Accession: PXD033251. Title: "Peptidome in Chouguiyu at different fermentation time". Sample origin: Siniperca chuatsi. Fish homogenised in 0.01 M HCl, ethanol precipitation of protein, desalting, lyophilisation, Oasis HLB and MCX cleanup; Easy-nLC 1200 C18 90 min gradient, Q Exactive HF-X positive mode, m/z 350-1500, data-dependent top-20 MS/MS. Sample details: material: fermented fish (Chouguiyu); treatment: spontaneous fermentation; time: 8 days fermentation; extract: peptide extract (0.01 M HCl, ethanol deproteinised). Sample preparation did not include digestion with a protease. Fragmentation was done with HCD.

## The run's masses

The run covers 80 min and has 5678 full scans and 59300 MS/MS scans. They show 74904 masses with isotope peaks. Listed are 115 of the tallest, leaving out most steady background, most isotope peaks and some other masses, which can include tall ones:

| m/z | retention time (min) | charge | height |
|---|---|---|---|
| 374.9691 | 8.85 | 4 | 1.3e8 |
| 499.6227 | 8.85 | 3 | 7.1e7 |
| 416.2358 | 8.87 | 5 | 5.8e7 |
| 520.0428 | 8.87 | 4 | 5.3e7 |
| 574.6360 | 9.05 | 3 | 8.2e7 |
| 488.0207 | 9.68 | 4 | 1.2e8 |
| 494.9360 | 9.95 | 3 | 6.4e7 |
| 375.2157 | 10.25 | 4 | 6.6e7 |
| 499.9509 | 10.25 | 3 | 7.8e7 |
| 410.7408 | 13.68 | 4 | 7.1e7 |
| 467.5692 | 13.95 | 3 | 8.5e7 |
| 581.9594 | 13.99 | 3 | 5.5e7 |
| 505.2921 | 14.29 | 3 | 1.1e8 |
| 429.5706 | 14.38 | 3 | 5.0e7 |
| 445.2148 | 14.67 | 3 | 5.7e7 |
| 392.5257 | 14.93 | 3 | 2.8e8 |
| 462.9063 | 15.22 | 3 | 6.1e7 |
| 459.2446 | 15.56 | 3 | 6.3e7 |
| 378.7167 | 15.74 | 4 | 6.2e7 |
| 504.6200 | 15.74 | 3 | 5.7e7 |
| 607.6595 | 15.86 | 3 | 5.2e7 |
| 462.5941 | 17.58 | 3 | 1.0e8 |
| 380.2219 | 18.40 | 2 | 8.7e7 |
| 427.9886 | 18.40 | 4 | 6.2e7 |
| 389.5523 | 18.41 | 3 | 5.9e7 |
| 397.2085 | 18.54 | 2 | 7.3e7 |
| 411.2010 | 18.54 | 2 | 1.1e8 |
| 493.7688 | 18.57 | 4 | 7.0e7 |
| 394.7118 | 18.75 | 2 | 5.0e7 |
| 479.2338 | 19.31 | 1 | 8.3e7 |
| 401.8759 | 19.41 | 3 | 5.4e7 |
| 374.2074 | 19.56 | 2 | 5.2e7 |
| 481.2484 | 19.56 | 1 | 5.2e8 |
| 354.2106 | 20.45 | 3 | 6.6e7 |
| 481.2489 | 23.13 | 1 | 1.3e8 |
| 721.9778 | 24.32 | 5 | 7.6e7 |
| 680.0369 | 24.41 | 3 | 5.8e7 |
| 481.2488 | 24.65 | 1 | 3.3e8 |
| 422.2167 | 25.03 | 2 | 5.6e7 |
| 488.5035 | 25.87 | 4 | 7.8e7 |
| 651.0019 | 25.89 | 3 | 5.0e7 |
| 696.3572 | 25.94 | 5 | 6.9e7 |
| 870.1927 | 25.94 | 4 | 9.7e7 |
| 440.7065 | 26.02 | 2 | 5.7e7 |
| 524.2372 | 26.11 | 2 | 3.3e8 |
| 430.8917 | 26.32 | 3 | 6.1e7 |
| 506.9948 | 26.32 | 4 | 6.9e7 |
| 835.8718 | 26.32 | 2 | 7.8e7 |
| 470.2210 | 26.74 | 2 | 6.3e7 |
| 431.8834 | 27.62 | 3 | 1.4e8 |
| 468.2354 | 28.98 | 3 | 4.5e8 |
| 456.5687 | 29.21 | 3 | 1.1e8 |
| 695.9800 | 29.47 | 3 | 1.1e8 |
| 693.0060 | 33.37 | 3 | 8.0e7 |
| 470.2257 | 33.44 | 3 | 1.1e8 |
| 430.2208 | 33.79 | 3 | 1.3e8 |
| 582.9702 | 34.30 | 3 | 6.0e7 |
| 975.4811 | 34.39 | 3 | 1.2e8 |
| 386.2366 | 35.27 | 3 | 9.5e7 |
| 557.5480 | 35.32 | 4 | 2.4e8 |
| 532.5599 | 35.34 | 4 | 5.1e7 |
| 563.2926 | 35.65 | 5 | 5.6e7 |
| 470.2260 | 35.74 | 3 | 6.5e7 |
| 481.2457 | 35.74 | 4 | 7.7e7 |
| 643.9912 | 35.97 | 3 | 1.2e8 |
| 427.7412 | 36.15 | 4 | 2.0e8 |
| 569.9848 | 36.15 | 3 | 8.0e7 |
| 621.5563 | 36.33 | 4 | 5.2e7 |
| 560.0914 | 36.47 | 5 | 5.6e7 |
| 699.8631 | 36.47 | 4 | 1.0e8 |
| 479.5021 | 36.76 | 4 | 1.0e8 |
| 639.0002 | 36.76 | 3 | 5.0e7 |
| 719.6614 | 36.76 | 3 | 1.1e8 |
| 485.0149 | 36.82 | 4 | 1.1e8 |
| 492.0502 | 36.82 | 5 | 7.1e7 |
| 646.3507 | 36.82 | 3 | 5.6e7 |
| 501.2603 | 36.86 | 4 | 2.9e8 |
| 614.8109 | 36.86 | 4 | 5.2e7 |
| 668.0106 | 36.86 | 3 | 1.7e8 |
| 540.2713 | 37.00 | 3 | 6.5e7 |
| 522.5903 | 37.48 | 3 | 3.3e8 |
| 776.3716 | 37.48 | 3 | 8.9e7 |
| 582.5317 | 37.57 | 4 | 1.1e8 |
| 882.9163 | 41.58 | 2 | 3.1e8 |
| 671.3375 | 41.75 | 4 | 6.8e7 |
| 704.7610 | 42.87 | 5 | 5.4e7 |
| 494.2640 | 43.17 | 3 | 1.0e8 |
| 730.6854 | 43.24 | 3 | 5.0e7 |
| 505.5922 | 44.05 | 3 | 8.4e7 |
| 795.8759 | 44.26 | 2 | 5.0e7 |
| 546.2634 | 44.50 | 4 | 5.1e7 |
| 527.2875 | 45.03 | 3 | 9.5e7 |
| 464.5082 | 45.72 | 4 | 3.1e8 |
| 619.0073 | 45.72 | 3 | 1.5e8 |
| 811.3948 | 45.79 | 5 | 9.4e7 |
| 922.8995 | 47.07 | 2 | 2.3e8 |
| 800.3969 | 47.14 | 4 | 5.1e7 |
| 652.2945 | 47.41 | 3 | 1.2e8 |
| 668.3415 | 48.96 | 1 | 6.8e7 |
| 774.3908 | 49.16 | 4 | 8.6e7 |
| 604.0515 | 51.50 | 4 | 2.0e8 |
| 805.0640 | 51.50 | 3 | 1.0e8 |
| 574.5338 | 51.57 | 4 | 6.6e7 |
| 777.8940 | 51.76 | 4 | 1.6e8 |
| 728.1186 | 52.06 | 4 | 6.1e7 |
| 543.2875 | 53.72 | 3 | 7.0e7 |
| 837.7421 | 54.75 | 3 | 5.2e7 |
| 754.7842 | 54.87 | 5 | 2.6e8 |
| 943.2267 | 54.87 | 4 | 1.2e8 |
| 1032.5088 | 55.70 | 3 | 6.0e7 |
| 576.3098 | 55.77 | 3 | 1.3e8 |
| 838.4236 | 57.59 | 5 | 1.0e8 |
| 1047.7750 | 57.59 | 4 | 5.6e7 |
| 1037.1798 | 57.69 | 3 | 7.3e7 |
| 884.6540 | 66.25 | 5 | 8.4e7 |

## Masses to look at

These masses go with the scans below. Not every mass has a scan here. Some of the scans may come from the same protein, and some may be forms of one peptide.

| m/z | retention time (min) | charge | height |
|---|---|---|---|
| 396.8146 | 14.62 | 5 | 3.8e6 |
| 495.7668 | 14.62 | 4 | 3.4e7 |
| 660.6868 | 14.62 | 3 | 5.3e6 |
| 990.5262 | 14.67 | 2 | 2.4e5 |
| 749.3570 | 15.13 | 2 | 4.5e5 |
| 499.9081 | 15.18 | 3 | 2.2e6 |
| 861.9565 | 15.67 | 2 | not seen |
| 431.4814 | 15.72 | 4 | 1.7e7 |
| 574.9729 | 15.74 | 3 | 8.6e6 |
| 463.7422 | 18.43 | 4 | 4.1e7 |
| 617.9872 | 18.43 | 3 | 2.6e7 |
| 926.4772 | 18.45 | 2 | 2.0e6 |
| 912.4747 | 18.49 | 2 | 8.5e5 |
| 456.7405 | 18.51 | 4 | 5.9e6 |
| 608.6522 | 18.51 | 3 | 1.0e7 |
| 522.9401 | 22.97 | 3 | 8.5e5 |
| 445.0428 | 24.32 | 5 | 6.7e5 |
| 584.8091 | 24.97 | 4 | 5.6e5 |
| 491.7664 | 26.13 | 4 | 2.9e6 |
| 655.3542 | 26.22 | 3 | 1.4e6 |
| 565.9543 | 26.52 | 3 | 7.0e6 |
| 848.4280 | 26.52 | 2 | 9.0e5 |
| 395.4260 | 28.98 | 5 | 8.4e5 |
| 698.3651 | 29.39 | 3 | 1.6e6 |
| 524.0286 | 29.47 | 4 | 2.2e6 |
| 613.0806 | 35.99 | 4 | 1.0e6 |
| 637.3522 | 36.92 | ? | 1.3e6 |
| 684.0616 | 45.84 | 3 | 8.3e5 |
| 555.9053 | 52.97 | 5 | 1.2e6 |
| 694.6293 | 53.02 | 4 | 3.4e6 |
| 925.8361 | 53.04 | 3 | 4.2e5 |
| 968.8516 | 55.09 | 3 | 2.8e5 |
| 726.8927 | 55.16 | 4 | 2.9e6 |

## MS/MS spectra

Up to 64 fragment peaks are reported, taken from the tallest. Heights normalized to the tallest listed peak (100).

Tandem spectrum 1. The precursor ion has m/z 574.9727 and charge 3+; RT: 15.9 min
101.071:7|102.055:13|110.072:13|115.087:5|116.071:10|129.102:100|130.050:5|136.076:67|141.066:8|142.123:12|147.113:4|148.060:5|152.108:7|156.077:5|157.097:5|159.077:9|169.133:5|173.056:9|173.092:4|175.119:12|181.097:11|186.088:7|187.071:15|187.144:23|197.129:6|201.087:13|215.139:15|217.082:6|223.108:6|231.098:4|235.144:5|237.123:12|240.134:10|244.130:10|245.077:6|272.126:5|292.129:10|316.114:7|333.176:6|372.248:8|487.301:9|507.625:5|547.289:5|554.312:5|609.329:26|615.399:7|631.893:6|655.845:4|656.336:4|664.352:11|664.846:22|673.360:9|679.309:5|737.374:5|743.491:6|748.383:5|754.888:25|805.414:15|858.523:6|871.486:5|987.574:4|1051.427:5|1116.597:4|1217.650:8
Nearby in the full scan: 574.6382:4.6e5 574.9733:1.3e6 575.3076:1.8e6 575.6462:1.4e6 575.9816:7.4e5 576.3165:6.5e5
Putative peptide: LTYQTEEDKKNVVR [confident]
Protein: Fast skeletal muscle myosin heavy chain isoform 3 (G0YU50, Siniperca chuatsi)
Interpreted peaks: y1 (175.119) | y4 (487.301) | y5 (615.399) | y6 (743.491) | y6^2 (372.248) | y7 (858.523) | y9 (1116.597) | y10 (1217.650) | y10^2 (609.329) | y11^2 (673.360) | y12^2 (754.888) | y13^2 (805.414) | b2 (215.139) | y11-H2O^2 (664.352) | y11-NH3^2 (664.846) | b2-H2O (197.129) | a2 (187.144) | int(ED-CO) (217.082) | int(TE) (231.098) | int(DK) (244.130) | int(ED) (245.077) | int(YQ) (292.129) | Q immonium (101.071) | E immonium (102.055) | Y immonium (136.076)

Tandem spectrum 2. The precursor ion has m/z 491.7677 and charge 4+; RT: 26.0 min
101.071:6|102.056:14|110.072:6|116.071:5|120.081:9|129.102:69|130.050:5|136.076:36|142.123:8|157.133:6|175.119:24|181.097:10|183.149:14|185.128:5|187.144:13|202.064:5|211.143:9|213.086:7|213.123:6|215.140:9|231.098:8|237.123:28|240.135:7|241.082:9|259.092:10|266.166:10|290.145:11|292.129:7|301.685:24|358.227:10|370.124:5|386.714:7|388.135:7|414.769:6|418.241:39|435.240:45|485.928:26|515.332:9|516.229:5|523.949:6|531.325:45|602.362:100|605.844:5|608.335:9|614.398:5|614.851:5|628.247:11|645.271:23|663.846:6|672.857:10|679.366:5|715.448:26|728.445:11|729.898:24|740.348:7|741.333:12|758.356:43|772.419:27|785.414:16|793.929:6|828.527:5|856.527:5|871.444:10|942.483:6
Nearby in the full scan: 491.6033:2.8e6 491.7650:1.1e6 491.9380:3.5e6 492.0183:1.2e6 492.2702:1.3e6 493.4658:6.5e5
Against scan 1, this peptide measures about 241.15 Da heavier. Recurring here: that scan's b2. Shifted by that mass, divided by the ion's charge: scan 1's y4 to 728.445 (y6 here), y5 to 856.527 (y7 here), y10^2 to 729.898 (y12^2 here), y11^2 to 793.929 (y13^2 here).
Putative peptide: LTYQTEEDKKNVVRLQ [confident]
Protein: Fast skeletal muscle myosin heavy chain isoform 3 (G0YU50, Siniperca chuatsi)
Interpreted peaks: y4 (515.332) | y5 (614.398) | y6 (728.445) | y7 (856.527) | y10^2 (614.851) | y11^2 (679.366) | y12^2 (729.898) | y13^2 (793.929) | b2 (215.140) | y1-NH3 (130.050) | y10-H2O^2 (605.844) | y13-NH3^2 (785.414) | a2 (187.144) | Q immonium (101.071) | E immonium (102.056) | Y immonium (136.076)

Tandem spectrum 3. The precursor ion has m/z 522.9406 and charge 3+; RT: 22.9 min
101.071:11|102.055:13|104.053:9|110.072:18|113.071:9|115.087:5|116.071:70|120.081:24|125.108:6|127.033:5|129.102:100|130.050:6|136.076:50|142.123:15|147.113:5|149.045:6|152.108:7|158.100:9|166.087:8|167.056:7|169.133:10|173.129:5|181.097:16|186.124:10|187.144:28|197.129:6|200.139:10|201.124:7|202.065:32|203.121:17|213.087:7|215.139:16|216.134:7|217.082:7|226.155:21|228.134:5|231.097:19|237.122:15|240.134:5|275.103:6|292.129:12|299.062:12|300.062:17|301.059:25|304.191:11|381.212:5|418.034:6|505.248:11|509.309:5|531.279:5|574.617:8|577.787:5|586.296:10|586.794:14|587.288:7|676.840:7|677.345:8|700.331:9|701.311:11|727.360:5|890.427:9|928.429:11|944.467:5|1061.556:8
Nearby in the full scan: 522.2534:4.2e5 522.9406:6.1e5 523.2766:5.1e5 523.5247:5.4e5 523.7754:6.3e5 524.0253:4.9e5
Compared with scan 1, the neutral mass is about 156.10 Da lighter. Shared peaks include that scan's b2. Shifted by that mass, divided by the ion's charge: scan 1's y10 to 1061.556 (y9 here), y10^2 to 531.279 (y9^2 here), y12^2 to 676.840 (y11^2 here), y13^2 to 727.360 (y12^2 here).
Putative peptide: LTYQTEEDKKNVV [probable]
Protein: Fast skeletal muscle myosin heavy chain isoform 3 (G0YU50, Siniperca chuatsi)
Interpreted peaks: y9 (1061.556) | y9^2 (531.279) | y11^2 (676.840) | y12^2 (727.360) | b2 (215.139) | y10-NH3^2 (586.794) | b2-H2O (197.129) | a2 (187.144) | Q immonium (101.071) | E immonium (102.055) | Y immonium (136.076) | y11^2+i (677.345)

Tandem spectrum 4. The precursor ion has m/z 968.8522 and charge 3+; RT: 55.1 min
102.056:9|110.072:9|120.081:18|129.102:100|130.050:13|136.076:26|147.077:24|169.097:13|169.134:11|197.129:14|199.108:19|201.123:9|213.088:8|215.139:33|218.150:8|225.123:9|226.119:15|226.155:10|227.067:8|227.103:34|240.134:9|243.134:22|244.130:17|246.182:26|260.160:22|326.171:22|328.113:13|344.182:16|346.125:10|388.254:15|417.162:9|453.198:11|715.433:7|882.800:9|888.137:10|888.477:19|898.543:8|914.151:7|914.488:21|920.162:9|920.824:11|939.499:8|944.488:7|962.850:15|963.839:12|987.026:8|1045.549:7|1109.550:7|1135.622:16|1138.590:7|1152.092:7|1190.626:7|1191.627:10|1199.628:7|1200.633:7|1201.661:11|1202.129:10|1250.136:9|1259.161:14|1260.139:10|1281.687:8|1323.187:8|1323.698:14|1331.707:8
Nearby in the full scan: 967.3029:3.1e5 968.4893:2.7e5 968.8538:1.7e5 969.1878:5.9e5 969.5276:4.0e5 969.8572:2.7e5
Putative peptide: ELTYQTEEDKKNVVRLQDLVDKLQ [probable]
Protein: Fast skeletal muscle myosin heavy chain isoform 3 (G0YU50, Siniperca chuatsi)
Interpreted peaks: y1 (147.077) | y2 (260.160) | y3 (388.254) | y6 (715.433) | y15^2 (898.543) | y19^2 (1135.622) | y22^2 (1331.707) | y22^3 (888.137) | b2 (243.134) | b3 (344.182) | b19^2 (1152.092) | b22^2 (1323.187) | y1-NH3 (130.050) | b2-H2O (225.123) | b3-H2O (326.171) | b21-H2O^2 (1250.136) | a1 (102.056) | a2 (215.139) | precursor-H2O^3 (962.850) | Y immonium (136.076) | y22^3+i (888.477) | b22^2+i (1323.698)

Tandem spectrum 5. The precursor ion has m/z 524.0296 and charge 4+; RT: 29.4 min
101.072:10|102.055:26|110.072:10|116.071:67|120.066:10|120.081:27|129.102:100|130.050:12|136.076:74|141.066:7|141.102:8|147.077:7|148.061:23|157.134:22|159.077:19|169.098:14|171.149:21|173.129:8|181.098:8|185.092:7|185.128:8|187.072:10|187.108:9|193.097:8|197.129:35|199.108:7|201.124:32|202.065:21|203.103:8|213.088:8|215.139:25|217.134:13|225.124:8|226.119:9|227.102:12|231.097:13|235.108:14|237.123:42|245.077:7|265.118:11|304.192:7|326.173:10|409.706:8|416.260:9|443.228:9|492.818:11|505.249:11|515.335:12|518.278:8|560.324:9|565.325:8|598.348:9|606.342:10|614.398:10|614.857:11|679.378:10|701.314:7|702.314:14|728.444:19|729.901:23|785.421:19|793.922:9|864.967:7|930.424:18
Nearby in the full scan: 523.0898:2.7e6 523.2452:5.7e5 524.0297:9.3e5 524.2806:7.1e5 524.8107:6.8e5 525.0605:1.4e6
Relative to scan 2, the neutral mass is about 129.05 Da heavier. Shared peaks include that scan's y4, y5, y6, y10^2, y11^2, y12^2 and y13^2.
Putative peptide: ELTYQTEEDKKNVVRLQ [confident]
Protein: Fast skeletal muscle myosin heavy chain isoform 3 (G0YU50, Siniperca chuatsi)
Interpreted peaks: y1 (147.077) | y3 (416.260) | y4 (515.335) | y5 (614.398) | y6 (728.444) | y8^2 (492.818) | y10^2 (614.857) | y11^2 (679.378) | y12^2 (729.901) | y13^2 (793.922) | y1-NH3 (130.050) | y10-NH3^2 (606.342) | y13-NH3^2 (785.421) | b2-H2O (225.124) | b3-H2O (326.173) | a1 (102.055) | a2 (215.139) | Q immonium (101.072) | Y immonium (136.076)

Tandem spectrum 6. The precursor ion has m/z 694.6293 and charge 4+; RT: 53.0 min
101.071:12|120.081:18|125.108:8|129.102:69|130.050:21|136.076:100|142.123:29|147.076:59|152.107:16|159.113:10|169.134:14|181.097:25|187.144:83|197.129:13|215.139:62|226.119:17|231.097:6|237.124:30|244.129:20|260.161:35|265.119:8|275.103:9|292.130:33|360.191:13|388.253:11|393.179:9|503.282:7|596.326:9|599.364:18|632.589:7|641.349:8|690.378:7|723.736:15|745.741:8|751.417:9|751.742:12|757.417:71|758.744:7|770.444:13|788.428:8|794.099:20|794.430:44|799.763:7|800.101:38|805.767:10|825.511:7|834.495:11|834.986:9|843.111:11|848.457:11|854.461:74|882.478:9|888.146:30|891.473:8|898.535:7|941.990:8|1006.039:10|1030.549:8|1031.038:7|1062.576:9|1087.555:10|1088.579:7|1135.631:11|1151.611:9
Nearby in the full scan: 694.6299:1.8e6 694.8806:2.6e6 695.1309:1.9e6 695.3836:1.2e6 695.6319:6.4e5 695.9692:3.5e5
Against scan 4, the neutral mass is about 129.05 Da lighter. Recurring here: that scan's y1, y2, y3, y15^2, y19^2 and y22^3. Shifted by that mass: scan 4's b3 to 215.139 (b2 here).
Putative peptide: LTYQTEEDKKNVVRLQDLVDKLQ [confident]
Protein: Fast skeletal muscle myosin heavy chain isoform 3 (G0YU50, Siniperca chuatsi)
Interpreted peaks: y1 (147.076) | y2 (260.161) | y3 (388.253) | y4 (503.282) | y13^2 (770.444) | y14^2 (834.495) | y15^2 (898.535) | y15^3 (599.364) | y18^3 (723.736) | y19^2 (1135.631) | y19^3 (757.417) | y20^3 (800.101) | y21^3 (854.461) | y22^3 (888.146) | b2 (215.139) | b17^2 (1031.038) | y1-NH3 (130.050) | b2-H2O (197.129) | b3-H2O (360.191) | a2 (187.144) | precursor-NH3^4 (690.378) | int(TE) (231.097) | int(TY-CO) (237.124) | int(DK) (244.129) | int(TY) (265.119) | int(YQ) (292.130) | int(TYQ) (393.179) | Q immonium (101.071) | Y immonium (136.076)

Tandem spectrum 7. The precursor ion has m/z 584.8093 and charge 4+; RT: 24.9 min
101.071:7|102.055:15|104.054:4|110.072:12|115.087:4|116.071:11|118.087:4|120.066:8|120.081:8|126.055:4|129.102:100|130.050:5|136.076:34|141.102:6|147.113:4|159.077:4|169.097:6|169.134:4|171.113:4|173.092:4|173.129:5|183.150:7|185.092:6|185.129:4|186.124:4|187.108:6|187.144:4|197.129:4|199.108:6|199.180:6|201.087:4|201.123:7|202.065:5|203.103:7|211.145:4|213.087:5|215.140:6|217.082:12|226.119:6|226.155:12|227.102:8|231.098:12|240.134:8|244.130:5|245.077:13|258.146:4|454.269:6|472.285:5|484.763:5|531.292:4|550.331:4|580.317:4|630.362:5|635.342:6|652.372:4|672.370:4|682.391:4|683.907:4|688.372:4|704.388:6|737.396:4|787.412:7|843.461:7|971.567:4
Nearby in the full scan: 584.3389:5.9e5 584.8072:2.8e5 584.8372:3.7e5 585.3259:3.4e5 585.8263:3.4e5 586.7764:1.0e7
Putative peptide: KELTYQTEEDKKNVVRLQD [confident]
Protein: Fast skeletal muscle myosin heavy chain isoform 3 (G0YU50, Siniperca chuatsi)
Interpreted peaks: y4 (531.292) | y5 (630.362) | y7 (843.461) | y8 (971.567) | y9^2 (550.331) | y11^2 (672.370) | y13^2 (787.412) | b2 (258.146) | b4 (472.285) | b5 (635.342) | y2-NH3 (245.077) | b2-H2O (240.134) | b4-H2O (454.269) | precursor-H2O^4 (580.317) | Q immonium (101.071) | E immonium (102.055) | Y immonium (136.076)

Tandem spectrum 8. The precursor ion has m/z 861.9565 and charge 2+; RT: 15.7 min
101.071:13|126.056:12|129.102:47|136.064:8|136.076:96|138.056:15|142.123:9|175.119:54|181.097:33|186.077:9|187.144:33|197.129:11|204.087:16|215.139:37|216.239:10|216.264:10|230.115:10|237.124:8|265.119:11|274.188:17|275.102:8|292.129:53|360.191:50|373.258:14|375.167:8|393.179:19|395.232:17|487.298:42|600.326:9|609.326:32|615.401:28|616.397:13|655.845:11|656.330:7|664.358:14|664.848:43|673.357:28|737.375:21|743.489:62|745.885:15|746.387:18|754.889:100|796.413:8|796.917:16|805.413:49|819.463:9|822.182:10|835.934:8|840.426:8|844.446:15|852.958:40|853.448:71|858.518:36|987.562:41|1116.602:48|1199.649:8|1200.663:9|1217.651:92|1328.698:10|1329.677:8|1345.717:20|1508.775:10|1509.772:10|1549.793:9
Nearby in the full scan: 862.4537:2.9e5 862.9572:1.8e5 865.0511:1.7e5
Same neutral mass as scan 1, in a different charge state and at about the same time. The peaks in common include that scan's y6, y7, y9, y10, y10^2, y11^2, y12^2 and y13^2.
Putative peptide: LTYQTEEDKKNVVR [confident]
Protein: Fast skeletal muscle myosin heavy chain isoform 3 (G0YU50, Siniperca chuatsi)
Interpreted peaks: y1 (175.119) | y2 (274.188) | y3 (373.258) | y4 (487.298) | y5 (615.401) | y6 (743.489) | y7 (858.518) | y8 (987.562) | y9 (1116.602) | y10 (1217.651) | y10^2 (609.326) | y11 (1345.717) | y11^2 (673.357) | y12 (1508.775) | y12^2 (754.889) | y13^2 (805.413) | b2 (215.139) | y10-H2O (1199.649) | y10-H2O^2 (600.326) | y11-H2O^2 (664.358) | y11-NH3^2 (664.848) | y12-H2O^2 (745.885) | y13-H2O^2 (796.413) | b2-H2O (197.129) | b3-H2O (360.191) | a2 (187.144) | precursor-H2O^2 (852.958) | precursor-NH3^2 (853.448) | int(QT) (230.115) | int(TY-CO) (237.124) | int(TY) (265.119) | int(YQ) (292.129) | int(TYQ-H2O) (375.167) | int(TYQ) (393.179) | Q immonium (101.071) | Y immonium (136.076) | y12-H2O^2+i (746.387) | y12+i (1509.772)

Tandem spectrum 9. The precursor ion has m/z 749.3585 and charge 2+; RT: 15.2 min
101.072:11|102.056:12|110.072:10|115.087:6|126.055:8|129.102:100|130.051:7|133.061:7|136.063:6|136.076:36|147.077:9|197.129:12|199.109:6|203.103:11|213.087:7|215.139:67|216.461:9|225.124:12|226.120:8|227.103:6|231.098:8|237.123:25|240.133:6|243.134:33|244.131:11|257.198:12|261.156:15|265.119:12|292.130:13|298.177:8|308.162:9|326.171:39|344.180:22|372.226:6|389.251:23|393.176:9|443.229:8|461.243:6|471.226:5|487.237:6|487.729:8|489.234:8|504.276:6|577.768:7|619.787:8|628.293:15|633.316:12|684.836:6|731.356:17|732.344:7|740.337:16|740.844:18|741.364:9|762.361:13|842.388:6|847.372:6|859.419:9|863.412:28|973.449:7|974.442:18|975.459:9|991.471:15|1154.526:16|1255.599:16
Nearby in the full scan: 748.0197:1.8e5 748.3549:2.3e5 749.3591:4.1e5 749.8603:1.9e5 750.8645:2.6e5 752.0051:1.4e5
Relative to scan 4, the neutral mass is about 1406.83 Da lighter. Recurring here: scan 4's b2 and b3. Shifted by that mass, divided by the ion's charge: scan 4's y22^2 to 628.293 (y10^2 here).
Putative peptide: ELTYQTEEDKKN [confident]
Protein: Fast skeletal muscle myosin heavy chain isoform 3 (G0YU50, Siniperca chuatsi)
Interpreted peaks: y1 (133.061) | y2 (261.156) | y3 (389.251) | y4 (504.276) | y5 (633.316) | y6 (762.361) | y7 (863.412) | y8 (991.471) | y9 (1154.526) | y9^2 (577.768) | y10 (1255.599) | y10^2 (628.293) | y11^2 (684.836) | b2 (243.134) | b3 (344.180) | y2-NH3 (244.131) | y3-NH3 (372.226) | y8-H2O (973.449) | y8-NH3 (974.442) | y8-H2O^2 (487.237) | y8-NH3^2 (487.729) | y10-NH3^2 (619.787) | b2-H2O (225.124) | b3-H2O (326.171) | b4-H2O (489.234) | b7-H2O (847.372) | a1 (102.056) | a2 (215.139) | precursor-NH3^2 (740.844) | int(TE-CO) (203.103) | int(TE-H2O) (213.087) | int(TE) (231.098) | int(TY-CO) (237.123) | int(KK) (257.198) | int(TY) (265.119) | int(YQ) (292.130) | int(TYQ) (393.176) | Q immonium (101.072) | Y immonium (136.076)

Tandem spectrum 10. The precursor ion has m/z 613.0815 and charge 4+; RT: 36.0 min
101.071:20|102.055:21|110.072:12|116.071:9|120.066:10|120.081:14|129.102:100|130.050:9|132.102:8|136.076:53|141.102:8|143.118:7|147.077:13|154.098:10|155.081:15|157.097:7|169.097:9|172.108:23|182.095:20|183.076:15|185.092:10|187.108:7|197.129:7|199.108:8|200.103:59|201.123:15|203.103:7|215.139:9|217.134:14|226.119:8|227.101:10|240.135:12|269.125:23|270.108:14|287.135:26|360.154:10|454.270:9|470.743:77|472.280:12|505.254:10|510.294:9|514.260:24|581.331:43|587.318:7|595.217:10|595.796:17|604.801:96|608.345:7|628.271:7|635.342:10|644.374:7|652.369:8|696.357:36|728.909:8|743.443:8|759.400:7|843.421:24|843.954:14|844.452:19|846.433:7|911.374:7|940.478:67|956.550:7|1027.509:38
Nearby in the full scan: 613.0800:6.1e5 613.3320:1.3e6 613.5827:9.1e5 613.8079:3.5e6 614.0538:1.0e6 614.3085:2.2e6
Compared with scan 7, the neutral mass is about 113.09 Da heavier. Shared peaks include that scan's b4 and b5. Moved by the same mass, divided by the ion's charge: that scan's y4 to 644.374 (y5 here), y5 to 743.443 (y6 here), y7 to 956.550 (y8 here), y11^2 to 728.909 (y12^2 here), y13^2 to 843.954 (y14^2 here).
Putative peptide: KELTYQTEEDKKNVVRLQDL [probable]
Protein: Fast skeletal muscle myosin heavy chain isoform 3 (G0YU50, Siniperca chuatsi)
Interpreted peaks: y1 (132.102) | y5 (644.374) | y6 (743.443) | y8 (956.550) | y12^2 (728.909) | y14^2 (843.954) | b4 (472.280) | b5 (635.342) | b2-H2O (240.135) | b4-H2O (454.270) | b7-H2O (846.433) | Q immonium (101.071) | E immonium (102.055) | Y immonium (136.076) | y14^2+i (844.452)

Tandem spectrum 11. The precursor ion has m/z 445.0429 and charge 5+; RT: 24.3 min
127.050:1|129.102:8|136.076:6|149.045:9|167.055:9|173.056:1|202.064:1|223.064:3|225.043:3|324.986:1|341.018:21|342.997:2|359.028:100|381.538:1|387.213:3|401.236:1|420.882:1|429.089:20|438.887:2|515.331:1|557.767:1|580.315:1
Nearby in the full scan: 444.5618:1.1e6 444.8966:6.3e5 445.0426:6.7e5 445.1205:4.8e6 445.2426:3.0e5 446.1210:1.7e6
Putative peptide: KELTYQTEEDKKNVVRLQ [possible]
Protein: Fast skeletal muscle myosin heavy chain isoform 3 (G0YU50, Siniperca chuatsi), if the peptide is right
Interpreted peaks: y4 (515.331) | Y immonium (136.076)

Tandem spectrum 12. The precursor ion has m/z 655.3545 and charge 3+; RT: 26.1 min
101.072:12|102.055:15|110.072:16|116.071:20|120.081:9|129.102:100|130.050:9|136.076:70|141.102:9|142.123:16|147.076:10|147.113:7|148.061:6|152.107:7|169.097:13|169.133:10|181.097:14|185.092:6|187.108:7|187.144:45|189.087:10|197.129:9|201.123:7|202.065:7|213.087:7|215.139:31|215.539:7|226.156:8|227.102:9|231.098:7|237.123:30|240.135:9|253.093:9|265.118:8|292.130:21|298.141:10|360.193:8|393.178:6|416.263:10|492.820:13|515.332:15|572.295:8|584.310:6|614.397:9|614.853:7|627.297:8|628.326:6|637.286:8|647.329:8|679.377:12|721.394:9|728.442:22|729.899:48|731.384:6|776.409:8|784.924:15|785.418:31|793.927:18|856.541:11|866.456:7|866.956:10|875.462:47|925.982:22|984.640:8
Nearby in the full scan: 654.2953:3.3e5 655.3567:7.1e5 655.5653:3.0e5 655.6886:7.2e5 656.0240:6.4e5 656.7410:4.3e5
Same neutral mass as scan 2, in a different charge state and at about the same time. Shared peaks include scan 2's y4, y5, y6, y7, y10^2, y11^2, y12^2 and y13^2.
Putative peptide: LTYQTEEDKKNVVRLQ [confident]
Protein: Fast skeletal muscle myosin heavy chain isoform 3 (G0YU50, Siniperca chuatsi)
Interpreted peaks: y1 (147.076) | y3 (416.263) | y4 (515.332) | y5 (614.397) | y6 (728.442) | y7 (856.541) | y8 (984.640) | y8^2 (492.820) | y10^2 (614.853) | y11^2 (679.377) | y12^2 (729.899) | y13^2 (793.927) | y14^2 (875.462) | y15^2 (925.982) | b2 (215.139) | y1-NH3 (130.050) | y12-NH3^2 (721.394) | y13-H2O^2 (784.924) | y13-NH3^2 (785.418) | y14-H2O^2 (866.456) | y14-NH3^2 (866.956) | b2-H2O (197.129) | b3-H2O (360.193) | a2 (187.144) | int(TE-H2O) (213.087) | int(TE) (231.098) | int(TY-CO) (237.123) | int(TY) (265.118) | int(YQ) (292.130) | int(TYQ) (393.178) | Q immonium (101.072) | E immonium (102.055) | Y immonium (136.076)

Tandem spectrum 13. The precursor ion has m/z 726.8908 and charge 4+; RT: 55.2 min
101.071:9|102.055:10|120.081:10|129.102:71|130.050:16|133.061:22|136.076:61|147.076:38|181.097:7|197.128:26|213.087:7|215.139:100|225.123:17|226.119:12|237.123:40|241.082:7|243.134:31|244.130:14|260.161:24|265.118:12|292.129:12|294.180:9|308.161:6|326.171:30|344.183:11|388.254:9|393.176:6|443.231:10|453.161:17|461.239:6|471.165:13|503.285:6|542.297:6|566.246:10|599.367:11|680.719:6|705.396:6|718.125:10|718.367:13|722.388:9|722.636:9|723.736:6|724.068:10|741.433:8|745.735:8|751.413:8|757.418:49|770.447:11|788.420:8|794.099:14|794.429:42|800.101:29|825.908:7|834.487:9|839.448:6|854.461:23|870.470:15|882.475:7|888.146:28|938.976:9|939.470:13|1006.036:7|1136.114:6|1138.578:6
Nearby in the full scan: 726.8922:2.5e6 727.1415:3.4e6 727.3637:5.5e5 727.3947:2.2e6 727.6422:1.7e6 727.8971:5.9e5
Same neutral mass as scan 4, in a different charge state and at about the same time. The peaks in common include scan 4's b2, b3, y1, y2, y3 and y22^3.
Putative peptide: ELTYQTEEDKKNVVRLQDLVDKLQ [confident]
Protein: Fast skeletal muscle myosin heavy chain isoform 3 (G0YU50, Siniperca chuatsi)
Interpreted peaks: y1 (147.076) | y2 (260.161) | y3 (388.254) | y4 (503.285) | y13^2 (770.447) | y14^2 (834.487) | y15^3 (599.367) | y17^3 (680.719) | y18^3 (723.736) | y19^3 (757.418) | y20^3 (800.101) | y21^3 (854.461) | y22^3 (888.146) | b2 (243.134) | b3 (344.183) | b22^3 (882.475) | y1-NH3 (130.050) | b2-H2O (225.123) | b3-H2O (326.171) | a1 (102.055) | a2 (215.139) | precursor-H2O^4 (722.388) | precursor-NH3^4 (722.636) | int(TY-CO) (237.123) | int(DK) (244.130) | int(TY) (265.118) | int(YQ) (292.129) | int(TYQ) (393.176) | Q immonium (101.071) | Y immonium (136.076) | y18^3+i (724.068)

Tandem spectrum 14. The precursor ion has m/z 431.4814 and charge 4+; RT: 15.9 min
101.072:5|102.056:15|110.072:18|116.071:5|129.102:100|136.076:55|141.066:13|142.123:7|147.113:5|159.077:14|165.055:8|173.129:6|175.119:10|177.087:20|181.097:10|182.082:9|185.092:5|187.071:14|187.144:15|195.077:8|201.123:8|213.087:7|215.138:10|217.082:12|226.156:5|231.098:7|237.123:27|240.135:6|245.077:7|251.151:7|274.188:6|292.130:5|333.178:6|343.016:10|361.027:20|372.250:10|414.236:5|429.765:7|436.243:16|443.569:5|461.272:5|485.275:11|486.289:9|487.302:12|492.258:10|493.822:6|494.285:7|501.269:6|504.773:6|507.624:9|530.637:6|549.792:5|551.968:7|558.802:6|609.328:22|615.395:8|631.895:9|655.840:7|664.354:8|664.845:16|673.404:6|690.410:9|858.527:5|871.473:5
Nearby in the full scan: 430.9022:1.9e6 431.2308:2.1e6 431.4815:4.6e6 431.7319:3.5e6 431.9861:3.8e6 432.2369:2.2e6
Same neutral mass as scan 1, at another charge and at about the same time. Recurring here: that scan's b2, y1, y4, y5, y6^2, y7 and y10^2.
Putative peptide: LTYQTEEDKKNVVR [confident]
Protein: Fast skeletal muscle myosin heavy chain isoform 3 (G0YU50, Siniperca chuatsi)
Interpreted peaks: y1 (175.119) | y2 (274.188) | y4 (487.302) | y5 (615.395) | y6^2 (372.250) | y7 (858.527) | y7^2 (429.765) | y8^2 (494.285) | y9^2 (558.802) | y10^2 (609.328) | b2 (215.138) | y8-H2O^2 (485.275) | y9-H2O^2 (549.792) | y11-H2O^2 (664.354) | y11-NH3^2 (664.845) | a2 (187.144) | int(EDKK) (501.269) | Q immonium (101.072) | E immonium (102.056) | Y immonium (136.076)

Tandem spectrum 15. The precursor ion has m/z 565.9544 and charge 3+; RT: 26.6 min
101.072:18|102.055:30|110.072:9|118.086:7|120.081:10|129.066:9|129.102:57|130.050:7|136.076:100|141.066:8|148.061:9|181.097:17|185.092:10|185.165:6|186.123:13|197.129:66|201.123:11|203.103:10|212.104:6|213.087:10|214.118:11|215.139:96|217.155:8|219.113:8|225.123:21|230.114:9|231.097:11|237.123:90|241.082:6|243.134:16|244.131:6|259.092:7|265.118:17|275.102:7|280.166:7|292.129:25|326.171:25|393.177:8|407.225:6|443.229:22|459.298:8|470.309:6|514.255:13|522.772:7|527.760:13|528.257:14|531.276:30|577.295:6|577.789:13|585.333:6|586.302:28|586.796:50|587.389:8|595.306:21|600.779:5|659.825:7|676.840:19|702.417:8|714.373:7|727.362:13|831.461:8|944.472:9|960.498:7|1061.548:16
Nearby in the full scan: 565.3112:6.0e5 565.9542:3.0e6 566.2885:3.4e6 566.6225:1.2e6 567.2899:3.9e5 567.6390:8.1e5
Relative to scan 3, this peptide measures about 129.04 Da heavier. Recurring here: that scan's y9, y9^2, y11^2 and y12^2.
Putative peptide: ELTYQTEEDKKNVV [confident]
Protein: Fast skeletal muscle myosin heavy chain isoform 3 (G0YU50, Siniperca chuatsi)
Interpreted peaks: y1 (118.086) | y2 (217.155) | y4 (459.298) | y5 (587.389) | y6 (702.417) | y7 (831.461) | y8 (960.498) | y9 (1061.548) | y9^2 (531.276) | y10^2 (595.306) | y11^2 (676.840) | y12^2 (727.362) | b2 (243.134) | y7-H2O^2 (407.225) | y9-NH3^2 (522.772) | y10-H2O^2 (586.302) | y10-NH3^2 (586.796) | b2-H2O (225.123) | b3-H2O (326.171) | a1 (102.055) | a2 (215.139) | int(NV-CO) (186.123) | int(TE-CO) (203.103) | int(QT-H2O) (212.104) | int(TE-H2O) (213.087) | int(NV) (214.118) | int(QT) (230.114) | int(TE) (231.097) | int(TY-CO) (237.123) | int(EE-H2O) (241.082) | int(DK) (244.131) | int(EE) (259.092) | int(TY) (265.118) | int(YQ) (292.129) | int(TYQ) (393.177) | int(KKNV) (470.309) | Q immonium (101.072) | Y immonium (136.076)

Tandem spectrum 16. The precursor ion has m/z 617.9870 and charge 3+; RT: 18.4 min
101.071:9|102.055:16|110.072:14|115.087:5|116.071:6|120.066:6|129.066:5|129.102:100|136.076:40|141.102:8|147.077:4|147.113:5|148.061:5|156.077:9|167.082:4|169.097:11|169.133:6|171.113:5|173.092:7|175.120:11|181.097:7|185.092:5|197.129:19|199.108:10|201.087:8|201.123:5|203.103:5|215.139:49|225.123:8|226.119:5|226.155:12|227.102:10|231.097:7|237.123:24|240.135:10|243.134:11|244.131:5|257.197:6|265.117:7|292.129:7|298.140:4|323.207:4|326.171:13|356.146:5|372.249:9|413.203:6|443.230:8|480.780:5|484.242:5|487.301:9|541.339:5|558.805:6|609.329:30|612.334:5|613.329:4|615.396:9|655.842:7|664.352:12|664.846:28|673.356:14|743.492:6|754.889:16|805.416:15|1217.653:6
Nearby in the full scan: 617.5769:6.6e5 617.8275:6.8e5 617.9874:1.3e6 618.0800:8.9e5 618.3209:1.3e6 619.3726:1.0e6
Against scan 8, this peptide measures about 129.04 Da heavier. Recurring here: that scan's y4, y5, y6, y10, y10^2, y11^2, y12^2 and y13^2.
Putative peptide: ELTYQTEEDKKNVVR [confident]
Protein: Fast skeletal muscle myosin heavy chain isoform 3 (G0YU50, Siniperca chuatsi)
Interpreted peaks: y1 (175.120) | y4 (487.301) | y5 (615.396) | y6 (743.492) | y6^2 (372.249) | y9^2 (558.805) | y10 (1217.653) | y10^2 (609.329) | y11^2 (673.356) | y12^2 (754.889) | y13^2 (805.416) | b2 (243.134) | y11-H2O^2 (664.352) | y11-NH3^2 (664.846) | b2-H2O (225.123) | b3-H2O (326.171) | a1 (102.055) | a2 (215.139) | int(TE-CO) (203.103) | int(TE) (231.097) | int(TY-CO) (237.123) | int(DK) (244.131) | int(KK) (257.197) | int(TY) (265.117) | int(YQ) (292.129) | Q immonium (101.071) | Y immonium (136.076)

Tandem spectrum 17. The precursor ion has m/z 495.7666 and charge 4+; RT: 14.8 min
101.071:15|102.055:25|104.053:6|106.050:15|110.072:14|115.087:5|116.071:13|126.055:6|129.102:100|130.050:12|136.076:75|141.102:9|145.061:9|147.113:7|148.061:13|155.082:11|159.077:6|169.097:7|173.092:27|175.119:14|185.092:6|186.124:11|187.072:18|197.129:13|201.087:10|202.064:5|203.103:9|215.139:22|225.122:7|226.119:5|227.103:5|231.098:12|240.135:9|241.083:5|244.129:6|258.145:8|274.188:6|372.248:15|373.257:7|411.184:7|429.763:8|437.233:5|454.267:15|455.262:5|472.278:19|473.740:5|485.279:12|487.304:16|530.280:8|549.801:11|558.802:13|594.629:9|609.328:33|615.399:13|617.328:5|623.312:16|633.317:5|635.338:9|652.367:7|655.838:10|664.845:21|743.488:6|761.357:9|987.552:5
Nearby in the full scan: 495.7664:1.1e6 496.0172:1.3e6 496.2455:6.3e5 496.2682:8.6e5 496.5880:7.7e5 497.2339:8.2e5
Relative to scan 16, the neutral mass is about 128.10 Da heavier. Recurring here: scan 16's y1, y4, y5, y6, y6^2, y9^2 and y10^2.
Putative peptide: KELTYQTEEDKKNVVR [confident]
Protein: Fast skeletal muscle myosin heavy chain isoform 3 (G0YU50, Siniperca chuatsi)
Interpreted peaks: y1 (175.119) | y2 (274.188) | y3 (373.257) | y4 (487.304) | y5 (615.399) | y6 (743.488) | y6^2 (372.248) | y7^2 (429.763) | y8 (987.552) | y9^2 (558.802) | y10^2 (609.328) | b2 (258.145) | b4 (472.278) | b5 (635.338) | y8-H2O^2 (485.279) | y9-H2O^2 (549.801) | y11-NH3^2 (664.845) | b2-H2O (240.135) | b4-H2O (454.267) | b5-H2O (617.328) | Q immonium (101.071) | E immonium (102.055) | Y immonium (136.076)

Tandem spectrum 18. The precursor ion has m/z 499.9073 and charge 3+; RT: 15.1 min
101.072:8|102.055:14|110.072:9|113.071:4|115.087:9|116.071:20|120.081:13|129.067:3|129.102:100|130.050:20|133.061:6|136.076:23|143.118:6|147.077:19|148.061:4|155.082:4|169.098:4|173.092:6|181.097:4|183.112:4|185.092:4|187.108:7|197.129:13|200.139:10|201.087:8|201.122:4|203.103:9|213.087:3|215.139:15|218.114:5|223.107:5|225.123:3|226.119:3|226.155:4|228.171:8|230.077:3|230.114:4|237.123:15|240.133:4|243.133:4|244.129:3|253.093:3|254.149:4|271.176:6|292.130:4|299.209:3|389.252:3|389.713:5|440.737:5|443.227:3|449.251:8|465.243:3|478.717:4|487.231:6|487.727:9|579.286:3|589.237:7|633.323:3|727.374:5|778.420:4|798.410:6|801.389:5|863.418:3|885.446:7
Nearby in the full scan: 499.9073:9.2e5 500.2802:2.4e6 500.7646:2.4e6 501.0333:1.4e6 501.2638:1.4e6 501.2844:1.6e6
The same neutral mass as scan 9, at another charge and at about the same time. Shared peaks include scan 9's b2, y1, y3, y5 and y7.
Putative peptide: ELTYQTEEDKKN [probable]
Protein: Fast skeletal muscle myosin heavy chain isoform 3 (G0YU50, Siniperca chuatsi)
Interpreted peaks: y1 (133.061) | y3 (389.252) | y5 (633.323) | y7 (863.418) | b2 (243.133) | y2-NH3 (244.129) | y8-H2O^2 (487.231) | y8-NH3^2 (487.727) | b2-H2O (225.123) | a1 (102.055) | a2 (215.139) | Q immonium (101.072) | Y immonium (136.076)

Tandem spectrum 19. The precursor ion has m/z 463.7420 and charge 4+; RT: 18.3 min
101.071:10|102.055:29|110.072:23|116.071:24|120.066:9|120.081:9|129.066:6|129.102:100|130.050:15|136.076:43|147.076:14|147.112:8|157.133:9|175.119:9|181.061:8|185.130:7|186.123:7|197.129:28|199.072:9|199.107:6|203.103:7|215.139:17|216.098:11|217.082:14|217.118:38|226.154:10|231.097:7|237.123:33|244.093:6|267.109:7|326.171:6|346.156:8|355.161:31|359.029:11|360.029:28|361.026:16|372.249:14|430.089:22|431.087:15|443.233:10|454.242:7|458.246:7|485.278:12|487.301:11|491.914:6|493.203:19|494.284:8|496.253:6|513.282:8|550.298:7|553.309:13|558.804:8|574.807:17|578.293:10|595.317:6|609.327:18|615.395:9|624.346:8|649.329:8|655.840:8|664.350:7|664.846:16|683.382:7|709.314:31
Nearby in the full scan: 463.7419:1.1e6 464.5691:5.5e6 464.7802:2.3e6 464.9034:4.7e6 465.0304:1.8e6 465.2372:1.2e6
The same neutral mass as scan 16, at another charge and at about the same time. Recurring here: scan 16's y1, y4, y5, y6^2, y9^2 and y10^2.
Putative peptide: ELTYQTEEDKKNVVR [confident]
Protein: Fast skeletal muscle myosin heavy chain isoform 3 (G0YU50, Siniperca chuatsi)
Interpreted peaks: y1 (175.119) | y4 (487.301) | y5 (615.395) | y6^2 (372.249) | y8^2 (494.284) | y9^2 (558.804) | y10^2 (609.327) | y8-H2O^2 (485.278) | y9-NH3^2 (550.298) | y11-H2O^2 (664.350) | y11-NH3^2 (664.846) | b3-H2O (326.171) | a1 (102.055) | a2 (215.139) | Q immonium (101.071) | Y immonium (136.076)

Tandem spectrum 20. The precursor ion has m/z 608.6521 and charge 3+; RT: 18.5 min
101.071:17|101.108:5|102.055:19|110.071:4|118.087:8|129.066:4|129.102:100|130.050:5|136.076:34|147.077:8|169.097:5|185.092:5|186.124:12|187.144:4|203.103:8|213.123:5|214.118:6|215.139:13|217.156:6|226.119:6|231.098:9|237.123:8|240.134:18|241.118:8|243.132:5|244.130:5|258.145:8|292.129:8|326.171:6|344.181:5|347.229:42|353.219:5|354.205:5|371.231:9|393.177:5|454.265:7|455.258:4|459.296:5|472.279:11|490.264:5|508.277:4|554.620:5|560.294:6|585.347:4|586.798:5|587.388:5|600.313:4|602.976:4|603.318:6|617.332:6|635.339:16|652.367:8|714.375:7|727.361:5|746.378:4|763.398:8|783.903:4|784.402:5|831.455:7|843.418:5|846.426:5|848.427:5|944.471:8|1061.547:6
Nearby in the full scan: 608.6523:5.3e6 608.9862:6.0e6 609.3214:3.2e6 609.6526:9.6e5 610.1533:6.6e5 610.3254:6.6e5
Against scan 15, this peptide measures about 128.09 Da heavier. Shared peaks include that scan's y1, y2, y4, y5, y7, y9 and y12^2. Moved by the same mass: that scan's b2 to 371.231 (b3 here).
Putative peptide: KELTYQTEEDKKNVV [confident]
Protein: Fast skeletal muscle myosin heavy chain isoform 3 (G0YU50, Siniperca chuatsi)
Interpreted peaks: y1 (118.087) | y2 (217.156) | y4 (459.296) | y5 (587.388) | y7 (831.455) | y9 (1061.547) | y12^2 (727.361) | y13^2 (783.903) | y14^2 (848.427) | b2 (258.145) | b3 (371.231) | b4 (472.279) | b5 (635.339) | b6 (763.398) | y10-NH3^2 (586.798) | b2-H2O (240.134) | b2-NH3 (241.118) | b3-H2O (353.219) | b3-NH3 (354.205) | b4-H2O (454.265) | b4-NH3 (455.258) | b5-H2O (617.332) | b6-NH3 (746.378) | b7-H2O (846.426) | a1 (101.108) | precursor-NH3^3 (602.976) | int(ELT-H2O) (326.171) | int(ELT) (344.181) | int(TYQ) (393.177) | Q immonium (101.071) | E immonium (102.055) | Y immonium (136.076) | y13^2+i (784.402)

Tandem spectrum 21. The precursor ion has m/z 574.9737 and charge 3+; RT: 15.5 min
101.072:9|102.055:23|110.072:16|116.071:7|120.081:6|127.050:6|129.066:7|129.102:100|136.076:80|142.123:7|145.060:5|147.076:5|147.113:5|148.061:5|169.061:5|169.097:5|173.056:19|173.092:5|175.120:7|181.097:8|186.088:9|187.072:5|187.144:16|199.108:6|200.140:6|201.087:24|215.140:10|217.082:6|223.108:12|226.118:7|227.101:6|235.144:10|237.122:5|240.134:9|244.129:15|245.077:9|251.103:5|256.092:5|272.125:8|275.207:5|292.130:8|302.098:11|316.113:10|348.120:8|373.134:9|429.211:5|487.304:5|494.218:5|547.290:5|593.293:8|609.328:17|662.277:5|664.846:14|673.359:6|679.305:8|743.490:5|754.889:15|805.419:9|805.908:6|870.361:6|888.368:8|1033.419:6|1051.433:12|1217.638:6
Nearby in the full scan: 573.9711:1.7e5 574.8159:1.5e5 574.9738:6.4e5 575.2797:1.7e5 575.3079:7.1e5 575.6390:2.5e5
The same neutral mass as scan 8, in a different charge state and at about the same time. Shared peaks include scan 8's y1, y4, y6, y10, y10^2, y11^2, y12^2 and y13^2.
Putative peptide: LTYQTEEDKKNVVR [confident]
Protein: Fast skeletal muscle myosin heavy chain isoform 3 (G0YU50, Siniperca chuatsi)
Interpreted peaks: y1 (175.120) | y4 (487.304) | y6 (743.490) | y10 (1217.638) | y10^2 (609.328) | y11^2 (673.359) | y12^2 (754.889) | y13^2 (805.419) | b2 (215.140) | y11-NH3^2 (664.846) | a2 (187.144) | Q immonium (101.072) | E immonium (102.055) | Y immonium (136.076)

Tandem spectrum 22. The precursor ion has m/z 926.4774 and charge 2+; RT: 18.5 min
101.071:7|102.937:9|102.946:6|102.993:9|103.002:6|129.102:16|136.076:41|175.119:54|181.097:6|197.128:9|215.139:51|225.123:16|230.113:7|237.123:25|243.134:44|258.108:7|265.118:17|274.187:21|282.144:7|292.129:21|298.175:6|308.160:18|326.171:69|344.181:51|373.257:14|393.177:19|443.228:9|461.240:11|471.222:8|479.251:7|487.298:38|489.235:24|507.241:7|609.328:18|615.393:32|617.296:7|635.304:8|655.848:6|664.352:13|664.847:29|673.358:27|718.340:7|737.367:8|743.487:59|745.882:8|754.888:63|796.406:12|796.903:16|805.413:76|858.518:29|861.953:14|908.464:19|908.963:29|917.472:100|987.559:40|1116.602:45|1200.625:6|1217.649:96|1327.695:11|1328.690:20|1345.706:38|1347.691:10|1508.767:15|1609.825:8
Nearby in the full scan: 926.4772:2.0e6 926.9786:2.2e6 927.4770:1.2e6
Same neutral mass as scan 16, in a different charge state and at about the same time. Shared peaks include that scan's y4, y5, y6, y10, y10^2, y11^2, y12^2 and y13^2.
Putative peptide: ELTYQTEEDKKNVVR [confident]
Protein: Fast skeletal muscle myosin heavy chain isoform 3 (G0YU50, Siniperca chuatsi)
Interpreted peaks: y1 (175.119) | y2 (274.187) | y3 (373.257) | y4 (487.298) | y5 (615.393) | y6 (743.487) | y7 (858.518) | y8 (987.559) | y9 (1116.602) | y10 (1217.649) | y10^2 (609.328) | y11 (1345.706) | y11^2 (673.358) | y12 (1508.767) | y12^2 (754.888) | y13 (1609.825) | y13^2 (805.413) | y14^2 (861.953) | b2 (243.134) | b3 (344.181) | b4 (507.241) | b5 (635.304) | y10-NH3 (1200.625) | y11-H2O (1327.695) | y11-NH3 (1328.690) | y11-H2O^2 (664.352) | y11-NH3^2 (664.847) | y12-H2O^2 (745.882) | y13-H2O^2 (796.406) | y13-NH3^2 (796.903) | b2-H2O (225.123) | b3-H2O (326.171) | b4-H2O (489.235) | b5-H2O (617.296) | b6-H2O (718.340) | a2 (215.139) | a4 (479.251) | precursor-H2O^2 (917.472) | int(QT) (230.113) | int(TY-CO) (237.123) | int(TY) (265.118) | int(YQ) (292.129) | int(TYQ) (393.177) | Q immonium (101.071) | Y immonium (136.076)

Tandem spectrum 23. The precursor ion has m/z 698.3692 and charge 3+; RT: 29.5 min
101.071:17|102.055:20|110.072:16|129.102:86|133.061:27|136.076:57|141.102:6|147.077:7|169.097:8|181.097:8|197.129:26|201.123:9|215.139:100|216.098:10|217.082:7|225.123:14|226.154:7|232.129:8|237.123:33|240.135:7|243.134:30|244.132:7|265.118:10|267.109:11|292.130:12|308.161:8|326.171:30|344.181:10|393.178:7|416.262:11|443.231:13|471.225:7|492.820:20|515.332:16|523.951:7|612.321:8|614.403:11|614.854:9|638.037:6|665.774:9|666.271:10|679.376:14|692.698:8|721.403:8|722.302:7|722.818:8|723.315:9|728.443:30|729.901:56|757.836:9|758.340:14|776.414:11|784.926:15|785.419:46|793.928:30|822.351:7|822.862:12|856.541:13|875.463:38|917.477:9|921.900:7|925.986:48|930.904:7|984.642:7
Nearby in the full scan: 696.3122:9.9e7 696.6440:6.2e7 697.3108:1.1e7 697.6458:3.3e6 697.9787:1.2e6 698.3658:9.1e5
Same neutral mass as scan 5, at another charge and at about the same time. Recurring here: scan 5's y4, y5, y6, y8^2, y10^2, y11^2, y12^2 and y13^2.
Putative peptide: ELTYQTEEDKKNVVRLQ [confident]
Protein: Fast skeletal muscle myosin heavy chain isoform 3 (G0YU50, Siniperca chuatsi)
Interpreted peaks: y1 (147.077) | y3 (416.262) | y4 (515.332) | y5 (614.403) | y6 (728.443) | y7 (856.541) | y8 (984.642) | y8^2 (492.820) | y10^2 (614.854) | y11^2 (679.376) | y12^2 (729.901) | y13^2 (793.928) | y14^2 (875.463) | y15^2 (925.986) | b2 (243.134) | b3 (344.181) | b15^2 (917.477) | y13-H2O^2 (784.926) | y13-NH3^2 (785.419) | b2-H2O (225.123) | b3-H2O (326.171) | a1 (102.055) | a2 (215.139) | precursor-NH3^3 (692.698) | int(TY-CO) (237.123) | int(DK) (244.132) | int(TY) (265.118) | int(YQ) (292.130) | int(TYQ) (393.178) | Q immonium (101.071) | Y immonium (136.076)

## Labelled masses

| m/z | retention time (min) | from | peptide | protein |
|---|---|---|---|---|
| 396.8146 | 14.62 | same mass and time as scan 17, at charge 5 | KELTYQTEEDKKNVVR | Fast skeletal muscle myosin heavy chain isoform 3 (G0YU50) |
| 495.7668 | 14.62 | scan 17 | KELTYQTEEDKKNVVR | Fast skeletal muscle myosin heavy chain isoform 3 (G0YU50) |
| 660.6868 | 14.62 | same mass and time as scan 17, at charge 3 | KELTYQTEEDKKNVVR | Fast skeletal muscle myosin heavy chain isoform 3 (G0YU50) |
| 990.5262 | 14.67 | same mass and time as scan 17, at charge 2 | KELTYQTEEDKKNVVR | Fast skeletal muscle myosin heavy chain isoform 3 (G0YU50) |
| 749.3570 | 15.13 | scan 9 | ELTYQTEEDKKN | Fast skeletal muscle myosin heavy chain isoform 3 (G0YU50) |
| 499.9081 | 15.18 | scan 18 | ELTYQTEEDKKN | Fast skeletal muscle myosin heavy chain isoform 3 (G0YU50) |
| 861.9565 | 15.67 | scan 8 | LTYQTEEDKKNVVR | Fast skeletal muscle myosin heavy chain isoform 3 (G0YU50) |
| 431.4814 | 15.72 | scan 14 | LTYQTEEDKKNVVR | Fast skeletal muscle myosin heavy chain isoform 3 (G0YU50) |
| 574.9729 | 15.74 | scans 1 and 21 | LTYQTEEDKKNVVR | Fast skeletal muscle myosin heavy chain isoform 3 (G0YU50) |
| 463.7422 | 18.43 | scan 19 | ELTYQTEEDKKNVVR | Fast skeletal muscle myosin heavy chain isoform 3 (G0YU50) |
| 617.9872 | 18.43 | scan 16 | ELTYQTEEDKKNVVR | Fast skeletal muscle myosin heavy chain isoform 3 (G0YU50) |
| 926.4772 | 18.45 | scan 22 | ELTYQTEEDKKNVVR | Fast skeletal muscle myosin heavy chain isoform 3 (G0YU50) |
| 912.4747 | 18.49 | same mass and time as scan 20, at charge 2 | KELTYQTEEDKKNVV | Fast skeletal muscle myosin heavy chain isoform 3 (G0YU50) |
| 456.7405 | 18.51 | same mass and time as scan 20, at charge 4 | KELTYQTEEDKKNVV | Fast skeletal muscle myosin heavy chain isoform 3 (G0YU50) |
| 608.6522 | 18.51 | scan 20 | KELTYQTEEDKKNVV | Fast skeletal muscle myosin heavy chain isoform 3 (G0YU50) |
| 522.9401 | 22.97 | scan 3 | LTYQTEEDKKNVV | Fast skeletal muscle myosin heavy chain isoform 3 (G0YU50) |
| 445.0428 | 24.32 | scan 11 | KELTYQTEEDKKNVVRLQ (uncertain) | Fast skeletal muscle myosin heavy chain isoform 3 (G0YU50), if the peptide is right |
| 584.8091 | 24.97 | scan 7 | KELTYQTEEDKKNVVRLQD | Fast skeletal muscle myosin heavy chain isoform 3 (G0YU50) |
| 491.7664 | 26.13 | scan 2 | LTYQTEEDKKNVVRLQ | Fast skeletal muscle myosin heavy chain isoform 3 (G0YU50) |
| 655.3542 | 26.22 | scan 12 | LTYQTEEDKKNVVRLQ | Fast skeletal muscle myosin heavy chain isoform 3 (G0YU50) |
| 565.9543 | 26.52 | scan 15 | ELTYQTEEDKKNVV | Fast skeletal muscle myosin heavy chain isoform 3 (G0YU50) |
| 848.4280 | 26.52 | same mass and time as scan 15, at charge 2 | ELTYQTEEDKKNVV | Fast skeletal muscle myosin heavy chain isoform 3 (G0YU50) |
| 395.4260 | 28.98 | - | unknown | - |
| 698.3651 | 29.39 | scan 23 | ELTYQTEEDKKNVVRLQ | Fast skeletal muscle myosin heavy chain isoform 3 (G0YU50) |
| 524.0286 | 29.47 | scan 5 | ELTYQTEEDKKNVVRLQ | Fast skeletal muscle myosin heavy chain isoform 3 (G0YU50) |
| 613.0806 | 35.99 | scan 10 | KELTYQTEEDKKNVVRLQDL | Fast skeletal muscle myosin heavy chain isoform 3 (G0YU50) |
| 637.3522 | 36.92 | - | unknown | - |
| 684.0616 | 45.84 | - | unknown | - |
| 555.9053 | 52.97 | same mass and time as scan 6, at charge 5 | LTYQTEEDKKNVVRLQDLVDKLQ | Fast skeletal muscle myosin heavy chain isoform 3 (G0YU50) |
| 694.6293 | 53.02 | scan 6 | LTYQTEEDKKNVVRLQDLVDKLQ | Fast skeletal muscle myosin heavy chain isoform 3 (G0YU50) |
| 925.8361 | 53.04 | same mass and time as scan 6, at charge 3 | LTYQTEEDKKNVVRLQDLVDKLQ | Fast skeletal muscle myosin heavy chain isoform 3 (G0YU50) |
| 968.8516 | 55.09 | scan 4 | ELTYQTEEDKKNVVRLQDLVDKLQ | Fast skeletal muscle myosin heavy chain isoform 3 (G0YU50) |
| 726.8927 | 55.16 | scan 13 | ELTYQTEEDKKNVVRLQDLVDKLQ | Fast skeletal muscle myosin heavy chain isoform 3 (G0YU50) |

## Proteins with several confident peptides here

- Scans 1, 2, 3, 4, 5, 6, 7, 8, 9, 10, 12, 13, 14, 15, 16, 17, 18, 19, 20, 21, 22 and 23: 13 peptides of Fast skeletal muscle myosin heavy chain isoform 3 (G0YU50, Siniperca chuatsi). These scans cover residues 1851-1875 of its 1937 residues. Scan 11 may belong here too.